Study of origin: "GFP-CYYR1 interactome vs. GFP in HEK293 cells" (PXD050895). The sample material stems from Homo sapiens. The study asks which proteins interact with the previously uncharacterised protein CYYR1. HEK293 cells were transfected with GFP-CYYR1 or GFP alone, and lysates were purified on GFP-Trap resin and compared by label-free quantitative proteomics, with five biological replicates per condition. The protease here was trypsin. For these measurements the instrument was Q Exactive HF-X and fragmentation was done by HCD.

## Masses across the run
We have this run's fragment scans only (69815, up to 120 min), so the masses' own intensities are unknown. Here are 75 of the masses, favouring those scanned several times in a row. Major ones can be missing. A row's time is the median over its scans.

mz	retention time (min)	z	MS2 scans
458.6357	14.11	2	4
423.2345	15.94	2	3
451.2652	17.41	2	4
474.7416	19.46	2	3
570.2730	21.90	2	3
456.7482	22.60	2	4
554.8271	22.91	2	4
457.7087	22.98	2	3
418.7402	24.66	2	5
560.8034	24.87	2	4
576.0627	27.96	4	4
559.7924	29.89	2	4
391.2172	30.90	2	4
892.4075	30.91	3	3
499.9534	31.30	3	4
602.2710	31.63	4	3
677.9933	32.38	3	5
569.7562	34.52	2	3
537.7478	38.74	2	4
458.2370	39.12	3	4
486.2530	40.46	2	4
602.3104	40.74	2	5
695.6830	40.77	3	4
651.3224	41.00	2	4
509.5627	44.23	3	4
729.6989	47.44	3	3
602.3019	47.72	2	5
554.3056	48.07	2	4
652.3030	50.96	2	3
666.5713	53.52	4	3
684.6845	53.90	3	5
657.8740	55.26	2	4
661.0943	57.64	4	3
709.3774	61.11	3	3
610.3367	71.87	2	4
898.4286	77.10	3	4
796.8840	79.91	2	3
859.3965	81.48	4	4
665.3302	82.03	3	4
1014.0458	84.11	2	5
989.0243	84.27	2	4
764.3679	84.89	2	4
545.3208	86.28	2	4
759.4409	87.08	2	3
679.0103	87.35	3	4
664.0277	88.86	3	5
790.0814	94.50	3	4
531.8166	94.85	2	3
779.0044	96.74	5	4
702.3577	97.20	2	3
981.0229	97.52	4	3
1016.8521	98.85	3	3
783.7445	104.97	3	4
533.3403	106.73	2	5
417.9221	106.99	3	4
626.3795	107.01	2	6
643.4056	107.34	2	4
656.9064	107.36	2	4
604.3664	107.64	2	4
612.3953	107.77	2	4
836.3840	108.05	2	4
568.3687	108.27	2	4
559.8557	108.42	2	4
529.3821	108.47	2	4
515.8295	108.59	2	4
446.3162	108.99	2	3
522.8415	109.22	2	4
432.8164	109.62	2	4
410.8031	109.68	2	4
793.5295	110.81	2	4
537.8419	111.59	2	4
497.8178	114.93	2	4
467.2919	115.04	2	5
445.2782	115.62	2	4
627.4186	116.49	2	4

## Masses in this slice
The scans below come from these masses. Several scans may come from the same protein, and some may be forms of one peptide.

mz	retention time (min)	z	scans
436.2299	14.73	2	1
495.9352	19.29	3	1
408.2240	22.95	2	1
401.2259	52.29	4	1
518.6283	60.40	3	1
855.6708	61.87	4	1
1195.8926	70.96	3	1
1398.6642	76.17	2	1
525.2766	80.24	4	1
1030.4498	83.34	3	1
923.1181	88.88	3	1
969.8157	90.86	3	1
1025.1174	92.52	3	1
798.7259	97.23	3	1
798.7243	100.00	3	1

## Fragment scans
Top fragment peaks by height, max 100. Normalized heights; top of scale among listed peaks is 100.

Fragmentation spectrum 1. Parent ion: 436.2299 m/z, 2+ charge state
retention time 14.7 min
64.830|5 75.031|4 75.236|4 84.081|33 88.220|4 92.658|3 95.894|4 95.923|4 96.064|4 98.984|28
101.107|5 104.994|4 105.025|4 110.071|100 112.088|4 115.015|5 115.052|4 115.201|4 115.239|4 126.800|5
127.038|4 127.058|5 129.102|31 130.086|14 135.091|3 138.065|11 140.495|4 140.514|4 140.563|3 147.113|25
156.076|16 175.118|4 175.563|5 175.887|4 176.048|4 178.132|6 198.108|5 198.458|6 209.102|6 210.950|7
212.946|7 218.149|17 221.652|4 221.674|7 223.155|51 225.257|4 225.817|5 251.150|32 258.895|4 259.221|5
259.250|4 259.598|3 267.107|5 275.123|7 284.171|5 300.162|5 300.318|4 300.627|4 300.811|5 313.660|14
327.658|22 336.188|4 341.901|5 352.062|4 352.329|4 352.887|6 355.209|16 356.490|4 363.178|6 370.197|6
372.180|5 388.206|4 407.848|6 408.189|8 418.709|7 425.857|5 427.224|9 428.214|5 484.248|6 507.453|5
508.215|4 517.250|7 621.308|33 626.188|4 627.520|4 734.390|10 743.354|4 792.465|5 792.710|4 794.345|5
Fragment annotation: 84.081 immonium K-NH3 | 101.107 immonium K | 110.071 immonium H | 129.102 y1-H2O | 130.086 y1-NH3 | 147.113 y1 | 209.102 int. HA | 218.149 y2 | 223.155 a2 | 251.150 b2 | 267.107 int. HE | 327.658 b5++ | 355.209 y3 | 363.178 b6++ | 370.197 b3-H2O | 388.206 b3 | 427.224 prec-H2O++ | 484.248 y4 | 517.250 b4 | 621.308 y5 | 734.390 y6
Proposed sequence: HIHEHAK, 99%

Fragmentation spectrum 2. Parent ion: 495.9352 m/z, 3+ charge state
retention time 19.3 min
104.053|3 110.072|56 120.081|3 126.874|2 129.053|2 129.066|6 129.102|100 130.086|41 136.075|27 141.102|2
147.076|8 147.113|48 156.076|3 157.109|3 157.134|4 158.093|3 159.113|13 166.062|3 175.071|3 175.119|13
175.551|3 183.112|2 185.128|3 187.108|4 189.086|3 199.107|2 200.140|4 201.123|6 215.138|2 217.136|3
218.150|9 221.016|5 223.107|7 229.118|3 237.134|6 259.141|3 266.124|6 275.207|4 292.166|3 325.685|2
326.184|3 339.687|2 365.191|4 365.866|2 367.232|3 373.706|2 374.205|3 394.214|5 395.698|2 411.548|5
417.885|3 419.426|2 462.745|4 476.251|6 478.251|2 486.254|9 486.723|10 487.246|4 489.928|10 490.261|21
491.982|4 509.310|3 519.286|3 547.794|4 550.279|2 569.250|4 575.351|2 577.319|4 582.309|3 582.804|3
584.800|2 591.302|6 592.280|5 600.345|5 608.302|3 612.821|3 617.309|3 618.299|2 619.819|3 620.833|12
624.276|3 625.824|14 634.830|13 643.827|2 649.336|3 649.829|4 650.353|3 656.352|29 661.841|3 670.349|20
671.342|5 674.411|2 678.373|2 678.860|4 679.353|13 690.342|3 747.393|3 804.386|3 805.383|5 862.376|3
Fragment annotation: 110.072 immonium H | 120.081 immonium F | 129.102 y1-H2O | 130.086 y1-NH3 | 147.076 int. SS-CO | 147.113 y1 | 175.071 int. SS | 200.140 y2-H2O | 201.123 y2-NH3 | 218.150 y2 | 374.205 y4-H2O | 394.214 b6++ | 462.745 b7++ | 489.928 prec-H2O+++ | 490.261 prec-NH3+++ | 519.286 b8++ | 547.794 b9++ | 582.309 b10-H2O++ | 582.804 b10-NH3++ | 625.824 b11-H2O++ | 634.830 b11++ | 656.352 y12-H2O++ | 661.841 b12-NH3++ | 670.349 b12++
Proposed sequence: RFTRPEHLGSSAK, 99%

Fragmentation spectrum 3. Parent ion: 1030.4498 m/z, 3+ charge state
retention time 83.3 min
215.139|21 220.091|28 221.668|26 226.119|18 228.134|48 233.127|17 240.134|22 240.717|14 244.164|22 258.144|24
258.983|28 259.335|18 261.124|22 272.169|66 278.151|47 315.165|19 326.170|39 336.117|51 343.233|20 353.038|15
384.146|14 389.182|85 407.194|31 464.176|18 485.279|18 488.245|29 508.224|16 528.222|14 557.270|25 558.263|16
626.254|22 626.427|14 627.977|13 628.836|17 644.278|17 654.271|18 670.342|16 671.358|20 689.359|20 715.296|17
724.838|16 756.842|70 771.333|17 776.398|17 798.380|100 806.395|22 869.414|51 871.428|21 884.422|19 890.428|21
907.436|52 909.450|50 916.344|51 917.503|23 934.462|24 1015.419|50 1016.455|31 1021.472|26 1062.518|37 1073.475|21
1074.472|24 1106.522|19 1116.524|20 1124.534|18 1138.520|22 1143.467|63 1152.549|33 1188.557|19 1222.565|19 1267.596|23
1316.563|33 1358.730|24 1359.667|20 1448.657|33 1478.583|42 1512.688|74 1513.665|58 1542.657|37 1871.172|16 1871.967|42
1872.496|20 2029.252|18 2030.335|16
Fragment annotation: 261.124 y2-NH3 | 278.151 y2 | 326.170 int. PVE | 336.117 int. YGD | 389.182 y3-H2O | 407.194 y3 | 464.176 int. QYGD | 528.222 b5 | 654.271 b7-H2O | 756.842 y13++ | 798.380 y6 | 869.414 y7 | 916.344 b9 | 1015.419 b10 | 1016.455 y8 | 1073.475 y9 | 1074.472 y9 13C | 1143.467 b11 | 1316.563 y11 | 1478.583 b14 | 1512.688 y13
Proposed sequence: SPVDESGDEVQYGDVPVENGM(ox)APFFEMK, 90%

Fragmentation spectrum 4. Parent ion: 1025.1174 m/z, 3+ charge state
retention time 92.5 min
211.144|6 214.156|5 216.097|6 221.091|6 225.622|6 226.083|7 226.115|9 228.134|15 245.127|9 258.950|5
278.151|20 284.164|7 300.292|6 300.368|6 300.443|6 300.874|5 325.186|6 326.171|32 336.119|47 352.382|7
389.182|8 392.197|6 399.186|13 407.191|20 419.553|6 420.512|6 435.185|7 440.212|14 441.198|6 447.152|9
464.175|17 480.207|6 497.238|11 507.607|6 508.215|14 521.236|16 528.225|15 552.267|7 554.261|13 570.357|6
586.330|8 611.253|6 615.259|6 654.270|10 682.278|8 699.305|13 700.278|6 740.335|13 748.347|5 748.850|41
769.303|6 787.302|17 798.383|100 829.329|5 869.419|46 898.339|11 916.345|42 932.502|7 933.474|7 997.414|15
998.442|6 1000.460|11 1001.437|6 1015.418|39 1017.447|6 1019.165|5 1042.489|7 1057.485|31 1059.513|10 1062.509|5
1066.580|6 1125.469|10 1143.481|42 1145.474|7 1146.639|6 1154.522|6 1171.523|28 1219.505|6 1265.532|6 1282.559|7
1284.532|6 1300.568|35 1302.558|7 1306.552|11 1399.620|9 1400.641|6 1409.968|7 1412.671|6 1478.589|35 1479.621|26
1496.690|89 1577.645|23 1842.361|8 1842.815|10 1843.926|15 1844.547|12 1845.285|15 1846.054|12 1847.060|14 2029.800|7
Relative to scan 3, this peptide measures about 16.00 Da lighter. The peaks in common include that scan's b9, b10, b11, b14, y2, y3, y6 and y7. Shifted by that mass, divided by the ion's charge: that scan's y8 to 1000.460, y9 to 1057.485, y11 to 1300.568, y13 to 1496.690, y13++ to 748.850.
Fragment annotation: 221.091 int. YG | 228.134 int. VQ | 245.127 int. PF | 278.151 y2 | 284.164 b3 | 326.171 int. PVE | 336.119 int. YGD | 389.182 y3-H2O | 392.197 int. PFF | 399.186 b4 | 407.191 y3 | 435.185 int. YGDV | 440.212 int. PVEN | 441.198 int. PVDE | 464.175 int. QYGD | 521.236 int. PFFE | 528.225 b5 | 554.261 y4 | 615.259 b6 | 654.270 b7-H2O | 740.335 y13-NH3++ | 748.850 y13++ | 769.303 b8-H2O | 787.302 b8 | 798.383 y6 | 869.419 y7 | 898.339 b9-H2O | 916.345 b9 | 997.414 b10-H2O | 1000.460 y8 | 1015.418 b10 | 1057.485 y9 | 1125.469 b11-H2O | 1143.481 b11 | 1171.523 y10 | 1282.559 y11-H2O | 1300.568 y11 | 1306.552 b12 | 1399.620 y12 | 1478.589 b14 | 1496.690 y13 | 1577.645 b15
Proposed sequence: SPVDESGDEVQYGDVPVENGMAPFFEMK, 98%

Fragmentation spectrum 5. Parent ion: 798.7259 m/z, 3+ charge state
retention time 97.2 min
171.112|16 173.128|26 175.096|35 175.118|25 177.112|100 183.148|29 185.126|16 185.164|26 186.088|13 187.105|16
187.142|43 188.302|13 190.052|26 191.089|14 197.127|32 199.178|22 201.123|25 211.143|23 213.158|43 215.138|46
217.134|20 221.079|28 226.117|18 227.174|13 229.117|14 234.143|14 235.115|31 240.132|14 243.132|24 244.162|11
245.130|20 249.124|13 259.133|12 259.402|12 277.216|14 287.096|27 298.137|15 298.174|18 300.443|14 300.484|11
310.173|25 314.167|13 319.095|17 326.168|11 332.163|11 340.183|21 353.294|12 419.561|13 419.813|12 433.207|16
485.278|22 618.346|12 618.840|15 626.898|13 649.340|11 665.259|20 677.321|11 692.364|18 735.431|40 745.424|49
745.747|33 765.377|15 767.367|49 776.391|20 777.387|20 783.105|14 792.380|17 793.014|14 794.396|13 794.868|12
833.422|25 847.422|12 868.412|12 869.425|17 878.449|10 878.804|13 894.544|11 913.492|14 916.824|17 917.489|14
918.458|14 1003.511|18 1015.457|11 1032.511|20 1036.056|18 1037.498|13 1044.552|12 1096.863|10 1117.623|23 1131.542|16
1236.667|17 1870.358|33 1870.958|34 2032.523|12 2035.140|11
Fragment annotation: 187.142 a2 | 197.127 b2-H2O | 215.138 b2 | 234.143 y2 | 298.174 b3-H2O | 767.367 y7 | 777.387 prec-CH4SO+++ | 794.396 b7-H2O | 868.412 y8 | 1015.457 y9
Proposed sequence: ITTYVSFPLELDM(ox)TPFMASSK, 90%

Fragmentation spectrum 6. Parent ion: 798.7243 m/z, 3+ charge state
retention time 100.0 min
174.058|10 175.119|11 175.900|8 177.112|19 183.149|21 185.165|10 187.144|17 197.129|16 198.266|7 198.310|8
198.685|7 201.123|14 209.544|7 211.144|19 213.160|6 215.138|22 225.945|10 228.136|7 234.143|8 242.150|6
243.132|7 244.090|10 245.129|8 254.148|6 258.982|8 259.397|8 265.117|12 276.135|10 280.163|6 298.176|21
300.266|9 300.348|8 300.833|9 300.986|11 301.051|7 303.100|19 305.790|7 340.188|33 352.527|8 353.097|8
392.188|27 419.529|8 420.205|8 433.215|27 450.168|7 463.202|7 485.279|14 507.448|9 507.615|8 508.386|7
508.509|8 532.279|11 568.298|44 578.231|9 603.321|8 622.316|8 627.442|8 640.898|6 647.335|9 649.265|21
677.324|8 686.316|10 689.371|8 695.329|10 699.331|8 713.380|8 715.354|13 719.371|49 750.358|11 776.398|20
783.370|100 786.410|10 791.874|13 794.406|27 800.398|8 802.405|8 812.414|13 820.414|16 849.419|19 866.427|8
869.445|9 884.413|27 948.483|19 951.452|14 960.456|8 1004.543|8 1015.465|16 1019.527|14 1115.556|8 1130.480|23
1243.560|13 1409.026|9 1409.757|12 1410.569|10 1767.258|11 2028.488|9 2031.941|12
Same precursor as scan 5, but 3 min later. A modification may sit on another residue here, which would move the fragments between the two sites. Shared peaks include that scan's b2, y2 and y9.
Fragment annotation: 187.144 a2 | 197.129 b2-H2O | 215.138 b2 | 234.143 y2 | 298.176 b3-H2O | 392.188 y7++ | 568.298 int. PLELD | 622.316 y6-CH4SO | 647.335 b6-H2O | 686.316 y6 | 699.331 int. PLELDM | 719.371 y7-CH4SO | 783.370 y7 | 791.874 y14++ | 794.406 b7-H2O | 812.414 b7 | 820.414 y8-CH4SO | 884.413 y8 | 951.452 y9-CH4SO | 1004.543 b9-H2O | 1015.465 y9 | 1130.480 y10 | 1243.560 y11
Proposed sequence: ITTYVSFPLELDMTPFM(ox)ASSK, 90%

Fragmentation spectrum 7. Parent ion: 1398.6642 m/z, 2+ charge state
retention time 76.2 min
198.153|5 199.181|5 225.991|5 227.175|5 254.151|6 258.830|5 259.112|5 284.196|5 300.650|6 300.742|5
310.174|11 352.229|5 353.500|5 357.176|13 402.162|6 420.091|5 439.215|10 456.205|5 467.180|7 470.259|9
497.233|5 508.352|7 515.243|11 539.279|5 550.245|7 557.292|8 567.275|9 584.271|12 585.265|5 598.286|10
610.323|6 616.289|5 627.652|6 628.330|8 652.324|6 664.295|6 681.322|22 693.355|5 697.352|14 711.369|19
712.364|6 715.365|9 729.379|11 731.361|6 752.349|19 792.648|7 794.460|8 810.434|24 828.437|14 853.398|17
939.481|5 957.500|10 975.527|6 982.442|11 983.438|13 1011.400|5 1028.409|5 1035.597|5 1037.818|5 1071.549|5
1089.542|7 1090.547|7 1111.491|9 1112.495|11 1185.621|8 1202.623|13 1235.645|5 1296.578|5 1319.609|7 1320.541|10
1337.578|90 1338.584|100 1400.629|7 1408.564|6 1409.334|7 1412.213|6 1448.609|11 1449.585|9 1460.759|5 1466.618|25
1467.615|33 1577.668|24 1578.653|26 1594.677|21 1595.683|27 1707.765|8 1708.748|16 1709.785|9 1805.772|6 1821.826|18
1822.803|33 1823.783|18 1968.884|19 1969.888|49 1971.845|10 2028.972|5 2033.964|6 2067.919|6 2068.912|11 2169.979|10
Fragment annotation: 199.181 a2 | 227.175 b2 | 284.196 b3 | 310.174 y2 | 357.176 int. LGAD | 439.215 y3 | 470.259 b5 | 539.279 b6-H2O | 550.245 y4-NH3 | 557.292 b6 | 567.275 y4 | 610.323 b7-H2O | 628.330 b7 | 664.295 y5-NH3 | 681.322 y5 | 711.369 b8-H2O | 729.379 b8 | 752.349 y6 | 810.434 b9-H2O | 828.437 b9 | 853.398 y7 | 957.500 b10-H2O | 975.527 b10 | 982.442 y8 | 983.438 y8 13C | 1071.549 b11-H2O | 1089.542 b11 | 1090.547 b11 13C | 1111.491 y9 | 1112.495 y9 13C | 1185.621 b12-NH3 | 1202.623 b12 | 1320.541 y11-NH3 | 1337.578 y11 | 1338.584 y11 13C | 1448.609 y12-H2O | 1449.585 y12-NH3 | 1466.618 y12 | 1467.615 y12 13C | 1577.668 y13-NH3 | 1594.677 y13 | 1595.683 y13 13C | 1707.765 y14 | 1821.826 y15 | 1968.884 y16 | 2067.919 y17 | 2068.912 y17 13C
Proposed sequence: LLGADSATVFNIQEPEEETANQEYK, 99%

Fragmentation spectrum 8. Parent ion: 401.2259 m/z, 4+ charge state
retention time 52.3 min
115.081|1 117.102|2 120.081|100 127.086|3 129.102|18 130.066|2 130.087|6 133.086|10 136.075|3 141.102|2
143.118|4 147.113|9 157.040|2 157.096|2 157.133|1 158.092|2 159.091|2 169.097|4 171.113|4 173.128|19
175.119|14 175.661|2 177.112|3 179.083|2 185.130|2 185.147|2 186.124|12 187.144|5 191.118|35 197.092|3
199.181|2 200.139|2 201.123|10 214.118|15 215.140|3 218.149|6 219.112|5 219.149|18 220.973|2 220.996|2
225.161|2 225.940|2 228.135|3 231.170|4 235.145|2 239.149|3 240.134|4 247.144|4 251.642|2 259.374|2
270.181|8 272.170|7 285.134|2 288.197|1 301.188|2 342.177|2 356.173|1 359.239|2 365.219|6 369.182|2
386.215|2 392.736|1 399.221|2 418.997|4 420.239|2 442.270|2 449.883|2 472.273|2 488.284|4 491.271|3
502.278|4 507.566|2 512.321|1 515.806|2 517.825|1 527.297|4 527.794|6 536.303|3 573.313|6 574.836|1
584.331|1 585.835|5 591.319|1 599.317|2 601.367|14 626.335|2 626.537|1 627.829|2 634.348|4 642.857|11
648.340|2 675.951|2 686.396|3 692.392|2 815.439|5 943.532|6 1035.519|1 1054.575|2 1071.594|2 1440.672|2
Fragment annotation: 120.081 immonium F | 129.102 y1-H2O | 130.087 y1-NH3 | 147.113 y1 | 157.133 int. LA-CO | 185.130 int. LA | 186.124 int. VN-CO | 191.118 a2 | 200.139 y2-H2O | 201.123 y2-NH3 | 214.118 int. VN | 218.149 y2 | 219.112 b2 | 219.149 int. FV-CO | 228.135 int. VQ | 247.144 int. FV | 251.642 y4++ | 285.134 int. HF | 342.177 int. NVQ | 356.173 int. AHF | 365.219 y3 | 399.221 y7-H2O++ | 472.273 y8++ | 502.278 y4 | 527.297 y9-H2O++ | 527.794 y9-NH3++ | 536.303 y9++ | 573.313 y5 | 585.835 y10++ | 634.348 y11-NH3++ | 642.857 y11++ | 686.396 y6 | 692.392 y12++ | 815.439 y7 | 943.532 y8 | 1054.575 y9-NH3 | 1071.594 y9
Proposed sequence: AFVNVQKELAHFAK, 99%

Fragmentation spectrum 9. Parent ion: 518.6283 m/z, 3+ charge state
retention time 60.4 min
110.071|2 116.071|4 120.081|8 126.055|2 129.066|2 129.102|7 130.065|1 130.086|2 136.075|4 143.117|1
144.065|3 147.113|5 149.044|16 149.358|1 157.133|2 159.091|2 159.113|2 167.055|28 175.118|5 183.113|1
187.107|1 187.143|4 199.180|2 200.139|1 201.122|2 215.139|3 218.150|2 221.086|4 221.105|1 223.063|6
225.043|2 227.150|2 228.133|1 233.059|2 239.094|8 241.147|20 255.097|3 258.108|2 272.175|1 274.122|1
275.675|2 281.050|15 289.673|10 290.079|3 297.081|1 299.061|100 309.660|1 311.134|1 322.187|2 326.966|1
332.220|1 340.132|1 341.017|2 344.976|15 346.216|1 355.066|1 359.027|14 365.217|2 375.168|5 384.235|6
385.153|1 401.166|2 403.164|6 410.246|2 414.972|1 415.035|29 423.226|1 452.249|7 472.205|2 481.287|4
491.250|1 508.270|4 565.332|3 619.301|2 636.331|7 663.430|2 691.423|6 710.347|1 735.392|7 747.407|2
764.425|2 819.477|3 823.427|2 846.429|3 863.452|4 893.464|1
Fragment annotation: 120.081 b2-NH3++ | 159.091 immonium W | 175.118 y1 | 241.147 b5++ | 289.673 b6++ | 322.187 y2 | 346.216 b7++ | 384.235 b4 | 410.246 b8++ | 481.287 b5 | 508.270 y3 | 619.301 y4-NH3 | 663.430 a7 | 691.423 b7 | 735.392 y5 | 819.477 b8 | 846.429 y6-NH3 | 863.452 y6
Proposed sequence: VRGAPPLQVQWFR, 99%

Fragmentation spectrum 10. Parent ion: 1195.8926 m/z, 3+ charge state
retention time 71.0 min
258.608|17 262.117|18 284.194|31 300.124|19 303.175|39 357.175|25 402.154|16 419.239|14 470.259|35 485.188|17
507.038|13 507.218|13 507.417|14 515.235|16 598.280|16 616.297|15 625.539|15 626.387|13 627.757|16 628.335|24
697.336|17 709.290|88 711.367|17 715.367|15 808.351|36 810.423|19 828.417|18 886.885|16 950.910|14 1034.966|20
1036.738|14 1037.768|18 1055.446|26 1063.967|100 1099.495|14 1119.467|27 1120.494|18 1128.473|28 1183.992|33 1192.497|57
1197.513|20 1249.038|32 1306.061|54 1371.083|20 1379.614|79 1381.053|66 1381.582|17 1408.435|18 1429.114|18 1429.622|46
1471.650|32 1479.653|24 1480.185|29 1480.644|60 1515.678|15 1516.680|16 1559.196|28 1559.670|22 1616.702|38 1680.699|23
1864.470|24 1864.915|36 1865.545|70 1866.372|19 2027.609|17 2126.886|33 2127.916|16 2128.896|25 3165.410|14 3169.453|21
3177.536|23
Relative to scan 7, the neutral mass is about 789.34 Da heavier. Recurring here: that scan's b3, b5 and b7. Shifted by that mass: that scan's y2 to 1099.495 (y9 here), y11 to 2126.886 (y18 here).
Fragment annotation: 262.117 int. FN | 284.194 b3 | 303.175 y2 | 357.175 int. LGAD | 470.259 b5 | 628.335 b7 | 709.290 y6 | 711.367 b8-H2O | 808.351 y7 | 810.423 b9-H2O | 950.910 y16++ | 1055.446 y18-NH3++ | 1063.967 y18++ | 1099.495 y9 | 1119.467 y19-H2O++ | 1120.494 y30+++ | 1128.473 y19++ | 1183.992 y20-NH3++ | 1192.497 y20++ | 1249.038 y21++ | 1306.061 y22++ | 1371.083 y23-NH3++ | 1379.614 y23++ | 1429.114 y24++ | 1429.622 y24++ 13C | 1479.653 y25++ | 2126.886 y18
Proposed sequence: LLGADSATVFNIQEPEEETANQEYKVSSCEQR, 90%

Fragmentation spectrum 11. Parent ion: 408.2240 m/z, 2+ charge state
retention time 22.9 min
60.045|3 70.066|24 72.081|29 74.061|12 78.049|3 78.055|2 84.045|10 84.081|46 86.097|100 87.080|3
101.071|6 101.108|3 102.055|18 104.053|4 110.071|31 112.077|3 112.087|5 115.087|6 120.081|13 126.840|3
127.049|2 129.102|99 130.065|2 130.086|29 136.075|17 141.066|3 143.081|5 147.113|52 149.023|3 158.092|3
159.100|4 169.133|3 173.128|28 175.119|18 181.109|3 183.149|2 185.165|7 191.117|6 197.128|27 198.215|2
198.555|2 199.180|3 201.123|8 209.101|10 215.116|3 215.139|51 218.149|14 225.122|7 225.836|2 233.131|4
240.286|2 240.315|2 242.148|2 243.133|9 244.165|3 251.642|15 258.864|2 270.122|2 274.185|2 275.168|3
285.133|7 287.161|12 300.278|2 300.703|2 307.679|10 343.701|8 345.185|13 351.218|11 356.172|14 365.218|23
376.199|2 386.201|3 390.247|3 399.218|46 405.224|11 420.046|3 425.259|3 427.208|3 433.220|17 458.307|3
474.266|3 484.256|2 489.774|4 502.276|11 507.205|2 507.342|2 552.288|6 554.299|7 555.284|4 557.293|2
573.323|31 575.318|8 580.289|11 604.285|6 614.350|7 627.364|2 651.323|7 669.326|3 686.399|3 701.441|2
Against scan 8, the neutral mass is about 786.44 Da lighter. The peaks in common include scan 8's y1, y2, y3, y4, y4++ and y6.
Fragment annotation: 84.045 immonium E-H2O | 84.081 immonium K-NH3 | 86.097 immonium L/I | 101.108 immonium K | 102.055 a1 | 110.071 immonium H | 120.081 immonium F | 129.102 y1-H2O | 130.086 y1-NH3 | 147.113 y1 | 181.109 int. AH-CO | 201.123 y2-NH3 | 209.101 int. AH | 215.139 a2 | 218.149 y2 | 225.122 b2-H2O | 243.133 b2 | 251.642 y4++ | 285.133 int. HF | 287.161 y5++ | 343.701 y6++ | 356.172 int. AHF | 365.218 y3 | 399.218 prec-H2O++ | 427.208 int. AHFA | 433.220 b4-H2O | 502.276 y4 | 580.289 b5-H2O | 651.323 b6-H2O | 686.399 y6
Proposed sequence: ELAHFAK, 99%

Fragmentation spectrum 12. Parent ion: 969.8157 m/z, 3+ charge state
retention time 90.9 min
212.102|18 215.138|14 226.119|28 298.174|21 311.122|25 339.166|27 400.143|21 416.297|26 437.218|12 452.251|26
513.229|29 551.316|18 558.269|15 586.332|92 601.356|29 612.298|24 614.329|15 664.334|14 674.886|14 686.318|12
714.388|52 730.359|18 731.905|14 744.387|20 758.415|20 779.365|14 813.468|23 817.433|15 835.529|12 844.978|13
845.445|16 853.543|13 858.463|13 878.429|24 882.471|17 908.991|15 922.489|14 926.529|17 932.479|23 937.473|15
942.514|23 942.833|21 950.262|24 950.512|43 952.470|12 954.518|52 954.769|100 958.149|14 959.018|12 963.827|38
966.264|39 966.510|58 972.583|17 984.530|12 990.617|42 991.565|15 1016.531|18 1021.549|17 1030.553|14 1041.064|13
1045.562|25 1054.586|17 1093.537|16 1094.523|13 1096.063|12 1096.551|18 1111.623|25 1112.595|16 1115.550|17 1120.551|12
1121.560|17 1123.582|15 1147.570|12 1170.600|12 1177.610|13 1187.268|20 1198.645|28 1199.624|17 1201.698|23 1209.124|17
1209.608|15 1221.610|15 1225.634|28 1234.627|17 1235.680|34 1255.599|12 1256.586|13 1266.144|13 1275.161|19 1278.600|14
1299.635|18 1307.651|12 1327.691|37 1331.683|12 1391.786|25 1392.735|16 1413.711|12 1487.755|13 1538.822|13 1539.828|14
Fragment annotation: 311.122 y2 | 558.269 b11++ | 744.387 b14-NH3++ | 817.433 b15-H2O++ | 963.827 prec-H2O+++ | 1093.537 y8 | 1096.063 b19-NH3++ | 1115.550 b11 | 1147.570 y18++ | 1225.634 b21-H2O++ | 1234.627 b21++ | 1256.586 y9 | 1278.600 b12 | 1487.755 b14-NH3
Proposed sequence: ASIKDVLDSEGYLLFYHKQFLEYE, 90%

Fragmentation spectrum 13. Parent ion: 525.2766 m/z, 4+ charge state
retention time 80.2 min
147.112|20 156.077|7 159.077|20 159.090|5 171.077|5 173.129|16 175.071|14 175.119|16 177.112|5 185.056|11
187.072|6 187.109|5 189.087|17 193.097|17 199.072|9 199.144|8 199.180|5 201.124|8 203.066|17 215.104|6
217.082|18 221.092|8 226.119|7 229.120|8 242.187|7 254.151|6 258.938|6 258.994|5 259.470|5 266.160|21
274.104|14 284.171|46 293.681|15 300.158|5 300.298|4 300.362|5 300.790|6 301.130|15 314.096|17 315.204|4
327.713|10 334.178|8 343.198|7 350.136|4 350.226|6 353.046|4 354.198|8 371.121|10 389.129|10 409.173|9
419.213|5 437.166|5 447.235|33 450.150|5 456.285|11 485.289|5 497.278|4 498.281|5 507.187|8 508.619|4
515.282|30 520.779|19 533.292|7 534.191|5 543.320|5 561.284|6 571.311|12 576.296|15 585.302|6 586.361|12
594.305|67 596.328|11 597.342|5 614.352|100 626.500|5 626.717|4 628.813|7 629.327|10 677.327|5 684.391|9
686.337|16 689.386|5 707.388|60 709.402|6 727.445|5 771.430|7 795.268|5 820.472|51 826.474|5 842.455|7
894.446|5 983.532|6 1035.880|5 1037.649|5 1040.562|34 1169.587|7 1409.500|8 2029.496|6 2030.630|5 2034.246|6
Fragment annotation: 147.112 y1 | 159.077 b2 | 173.129 int. SI-CO | 175.071 int. DS-CO | 185.056 int. DS-H2O | 187.072 int. EG | 187.109 int. DV-CO | 189.087 int. SE-CO | 193.097 int. GY-CO | 199.072 int. SE-H2O | 201.124 int. SI | 203.066 int. DS | 215.104 int. DV | 217.082 int. SE | 221.092 int. GY | 229.120 int. LD | 242.187 int. IK | 254.151 b3-H2O | 266.160 y2-H2O | 274.104 int. SEG | 284.171 y2 | 301.130 int. YH | 334.178 int. GYL | 343.198 int. KDV | 350.136 int. EGY | 354.198 y5++ | 389.129 int. DSEG | 437.166 int. SEGY | 447.235 y3 | 456.285 int. IKDV | 497.278 b5-H2O | 515.282 b5 | 520.779 y8++ | 561.284 int. LFYH | 576.296 y9-H2O++ | 585.302 y9++ | 594.305 y4 | 614.352 b6 | 628.813 y10++ | 677.327 y11-H2O++ | 686.337 y11++ | 707.388 y5 | 820.472 y6 | 842.455 b8 | 983.532 y7 | 1040.562 y8 | 1169.587 y9
Proposed sequence: ASIKDVLDSEGYLLFYHK, 99%

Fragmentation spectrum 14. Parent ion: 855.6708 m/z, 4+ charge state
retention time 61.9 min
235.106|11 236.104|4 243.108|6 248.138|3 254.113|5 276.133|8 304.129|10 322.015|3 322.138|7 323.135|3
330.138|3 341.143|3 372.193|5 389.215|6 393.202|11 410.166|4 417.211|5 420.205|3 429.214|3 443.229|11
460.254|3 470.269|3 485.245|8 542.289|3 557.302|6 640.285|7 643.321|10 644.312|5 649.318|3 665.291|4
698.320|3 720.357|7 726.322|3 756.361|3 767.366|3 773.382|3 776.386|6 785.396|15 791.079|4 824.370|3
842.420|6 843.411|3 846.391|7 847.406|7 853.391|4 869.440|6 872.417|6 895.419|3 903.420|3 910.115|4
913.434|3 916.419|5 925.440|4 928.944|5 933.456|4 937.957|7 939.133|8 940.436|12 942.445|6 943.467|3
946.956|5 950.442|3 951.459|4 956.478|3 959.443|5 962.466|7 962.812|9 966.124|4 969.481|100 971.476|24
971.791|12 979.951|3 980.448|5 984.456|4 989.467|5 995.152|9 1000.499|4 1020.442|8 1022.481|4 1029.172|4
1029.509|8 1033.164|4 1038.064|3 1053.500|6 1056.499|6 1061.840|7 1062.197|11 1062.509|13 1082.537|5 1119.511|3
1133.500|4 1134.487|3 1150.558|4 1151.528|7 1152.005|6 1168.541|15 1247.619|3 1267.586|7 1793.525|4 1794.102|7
Fragment annotation: 248.138 a2 | 276.133 b2 | 372.193 b3-NH3 | 389.215 b3 | 393.202 y7++ | 443.229 b4-NH3 | 460.254 b4 | 470.269 y4 | 485.245 y9++ | 557.302 y5 | 756.361 b7-NH3 | 767.366 b16-NH3++ | 773.382 b7 | 785.396 y7 | 842.420 y17-H2O++ | 869.440 b8-NH3 | 872.417 y8 | 937.957 b20-H2O++ | 946.956 b20++ | 951.459 y9-H2O | 969.481 y9 | 1082.537 b23++ | 1267.586 y27++
Proposed sequence: QFIAAQNLGPASGHGTPASSPSSSSLPSPMSPTPR, 90%

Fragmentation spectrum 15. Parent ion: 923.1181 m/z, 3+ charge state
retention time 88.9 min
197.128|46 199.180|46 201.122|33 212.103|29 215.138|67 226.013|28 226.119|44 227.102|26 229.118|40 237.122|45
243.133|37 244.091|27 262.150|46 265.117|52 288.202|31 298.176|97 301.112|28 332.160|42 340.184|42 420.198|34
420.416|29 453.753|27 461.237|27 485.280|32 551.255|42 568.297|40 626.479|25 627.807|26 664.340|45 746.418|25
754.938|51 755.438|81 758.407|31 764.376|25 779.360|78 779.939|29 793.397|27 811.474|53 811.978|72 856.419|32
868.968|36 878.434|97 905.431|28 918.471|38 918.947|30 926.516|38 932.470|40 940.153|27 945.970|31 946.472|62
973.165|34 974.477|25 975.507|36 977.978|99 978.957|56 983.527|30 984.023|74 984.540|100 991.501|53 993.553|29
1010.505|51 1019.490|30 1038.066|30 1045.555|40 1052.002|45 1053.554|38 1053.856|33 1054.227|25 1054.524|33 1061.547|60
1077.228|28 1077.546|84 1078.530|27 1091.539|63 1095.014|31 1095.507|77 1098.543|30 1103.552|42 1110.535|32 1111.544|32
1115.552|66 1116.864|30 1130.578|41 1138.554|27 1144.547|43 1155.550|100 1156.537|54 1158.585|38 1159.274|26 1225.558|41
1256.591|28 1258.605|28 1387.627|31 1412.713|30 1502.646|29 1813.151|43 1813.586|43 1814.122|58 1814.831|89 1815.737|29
Fragment annotation: 197.128 b2-H2O | 215.138 b2 | 262.150 y2 | 298.176 b3-H2O | 461.237 b4-H2O | 764.376 y7 | 1091.539 y10-CH4SO | 1095.014 y19++ | 1095.507 y19++ 13C | 1144.547 y20++ | 1155.550 y10 | 1256.591 y11 | 1387.627 y12 | 1502.646 y13
Proposed sequence: ITTYVSFPLELDMTPFM(ox)ASSKESR at M+1, 90%

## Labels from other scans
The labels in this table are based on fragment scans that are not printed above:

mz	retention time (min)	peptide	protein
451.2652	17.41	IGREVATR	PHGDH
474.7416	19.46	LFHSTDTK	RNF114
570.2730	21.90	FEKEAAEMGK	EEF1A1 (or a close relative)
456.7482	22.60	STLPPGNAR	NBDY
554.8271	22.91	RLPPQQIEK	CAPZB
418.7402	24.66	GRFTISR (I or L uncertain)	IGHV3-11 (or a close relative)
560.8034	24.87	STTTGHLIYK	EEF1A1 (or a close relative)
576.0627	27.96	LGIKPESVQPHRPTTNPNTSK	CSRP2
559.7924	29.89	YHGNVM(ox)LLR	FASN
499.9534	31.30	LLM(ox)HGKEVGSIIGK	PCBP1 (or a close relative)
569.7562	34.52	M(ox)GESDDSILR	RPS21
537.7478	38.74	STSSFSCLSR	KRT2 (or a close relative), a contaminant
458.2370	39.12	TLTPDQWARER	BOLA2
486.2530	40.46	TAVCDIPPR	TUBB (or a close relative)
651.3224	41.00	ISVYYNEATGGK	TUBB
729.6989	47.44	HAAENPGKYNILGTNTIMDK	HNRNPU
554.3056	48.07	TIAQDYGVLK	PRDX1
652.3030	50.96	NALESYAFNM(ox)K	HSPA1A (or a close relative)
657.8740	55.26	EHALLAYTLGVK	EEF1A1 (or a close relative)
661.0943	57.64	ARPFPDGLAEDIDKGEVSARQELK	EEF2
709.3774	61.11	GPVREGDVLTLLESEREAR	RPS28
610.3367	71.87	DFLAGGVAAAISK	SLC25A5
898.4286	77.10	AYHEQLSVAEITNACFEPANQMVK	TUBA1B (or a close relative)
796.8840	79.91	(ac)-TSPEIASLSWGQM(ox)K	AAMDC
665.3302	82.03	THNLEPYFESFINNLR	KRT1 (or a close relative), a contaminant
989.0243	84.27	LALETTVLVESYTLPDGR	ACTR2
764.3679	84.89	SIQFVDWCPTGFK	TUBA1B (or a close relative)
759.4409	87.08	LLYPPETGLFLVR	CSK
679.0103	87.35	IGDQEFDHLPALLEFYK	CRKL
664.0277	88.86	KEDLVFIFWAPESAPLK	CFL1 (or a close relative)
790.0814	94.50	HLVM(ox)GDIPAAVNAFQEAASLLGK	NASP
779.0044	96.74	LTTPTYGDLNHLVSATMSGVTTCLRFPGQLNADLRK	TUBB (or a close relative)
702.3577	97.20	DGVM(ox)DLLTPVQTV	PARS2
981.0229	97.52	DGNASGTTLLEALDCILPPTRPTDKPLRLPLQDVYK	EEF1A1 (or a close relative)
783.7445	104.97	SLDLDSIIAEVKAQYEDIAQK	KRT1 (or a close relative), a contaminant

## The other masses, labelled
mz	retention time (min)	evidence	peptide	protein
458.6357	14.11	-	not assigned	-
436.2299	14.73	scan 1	HIHEHAK	USP22
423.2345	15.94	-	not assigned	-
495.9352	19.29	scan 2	RFTRPEHLGSSAK	USP22 (or a close relative)
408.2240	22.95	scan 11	ELAHFAK	RBIS
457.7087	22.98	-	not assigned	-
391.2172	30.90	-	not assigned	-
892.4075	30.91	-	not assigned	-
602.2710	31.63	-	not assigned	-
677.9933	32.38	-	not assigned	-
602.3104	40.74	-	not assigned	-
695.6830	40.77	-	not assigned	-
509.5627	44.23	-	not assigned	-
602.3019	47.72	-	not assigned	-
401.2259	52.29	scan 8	AFVNVQKELAHFAK	RBIS
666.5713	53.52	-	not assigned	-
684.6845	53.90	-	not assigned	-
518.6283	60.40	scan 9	VRGAPPLQVQWFR	PALLD
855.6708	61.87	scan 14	QFIAAQNLGPASGHGTPASSPSSSSLPSPMSPTPR	PALLD
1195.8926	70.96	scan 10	LLGADSATVFNIQEPEEETANQEYKVSSCEQR	PALLD
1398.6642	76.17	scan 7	LLGADSATVFNIQEPEEETANQEYK	PALLD
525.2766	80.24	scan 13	ASIKDVLDSEGYLLFYHK	USP22 (or a close relative)
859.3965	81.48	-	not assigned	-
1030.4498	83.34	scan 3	SPVDESGDEVQYGDVPVENGM(ox)APFFEMK	PALLD
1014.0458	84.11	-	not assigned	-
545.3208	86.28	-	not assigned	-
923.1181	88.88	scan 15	ITTYVSFPLELDMTPFM(ox)ASSKESR at M+1	USP22
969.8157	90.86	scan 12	ASIKDVLDSEGYLLFYHKQFLEYE	USP22
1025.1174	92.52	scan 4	SPVDESGDEVQYGDVPVENGMAPFFEMK	PALLD
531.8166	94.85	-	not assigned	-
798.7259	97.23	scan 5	ITTYVSFPLELDM(ox)TPFMASSK	USP22
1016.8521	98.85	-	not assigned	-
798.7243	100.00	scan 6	ITTYVSFPLELDMTPFM(ox)ASSK	USP22
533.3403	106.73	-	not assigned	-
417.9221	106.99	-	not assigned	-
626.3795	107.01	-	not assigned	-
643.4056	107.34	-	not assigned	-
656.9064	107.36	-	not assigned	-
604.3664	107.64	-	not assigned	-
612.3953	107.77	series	likely a PEG-type polymer or detergent, one of a series 44.026 Da apart in neutral mass	-
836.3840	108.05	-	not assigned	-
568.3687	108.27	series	likely a PEG-type polymer or detergent, one of a series 44.026 Da apart in neutral mass	-
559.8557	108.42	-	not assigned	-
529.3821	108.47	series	likely a PEG-type polymer or detergent, one of a series 44.026 Da apart in neutral mass	-
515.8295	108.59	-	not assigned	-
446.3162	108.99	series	likely a PEG-type polymer or detergent, one of a series 44.026 Da apart in neutral mass	-
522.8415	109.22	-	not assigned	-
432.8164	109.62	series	likely a PEG-type polymer or detergent, one of a series 44.026 Da apart in neutral mass	-
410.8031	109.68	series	likely a PEG-type polymer or detergent, one of a series 44.026 Da apart in neutral mass	-
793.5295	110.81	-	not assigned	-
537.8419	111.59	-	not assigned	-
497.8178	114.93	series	likely a PEG-type polymer or detergent, one of a series 44.026 Da apart in neutral mass	-
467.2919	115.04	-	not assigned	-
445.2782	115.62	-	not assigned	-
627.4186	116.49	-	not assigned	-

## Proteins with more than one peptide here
- Scans 1, 2, 5, 6, 12, 13 and 15: 6 peptides of Ubiquitin carboxyl-terminal hydrolase 22 (USP22, Q9UPT9). These scans cover residues 89-95, 368-380, 422-445 and 502-525 of its 525 residues. 2 of the peptides could also come from a close relative.
- Scans 3, 4, 7, 9, 10 and 14: 5 peptides of Palladin (PALLD, Q8WX93). These scans cover residues 464-476, 736-770, 936-967 and 979-1006 of its 1383 residues.
- Scans 8 and 11: 2 peptides of Ribosomal biogenesis factor (RBIS, Q8N0T1). These scans cover residues 53-66 of its 100 residues.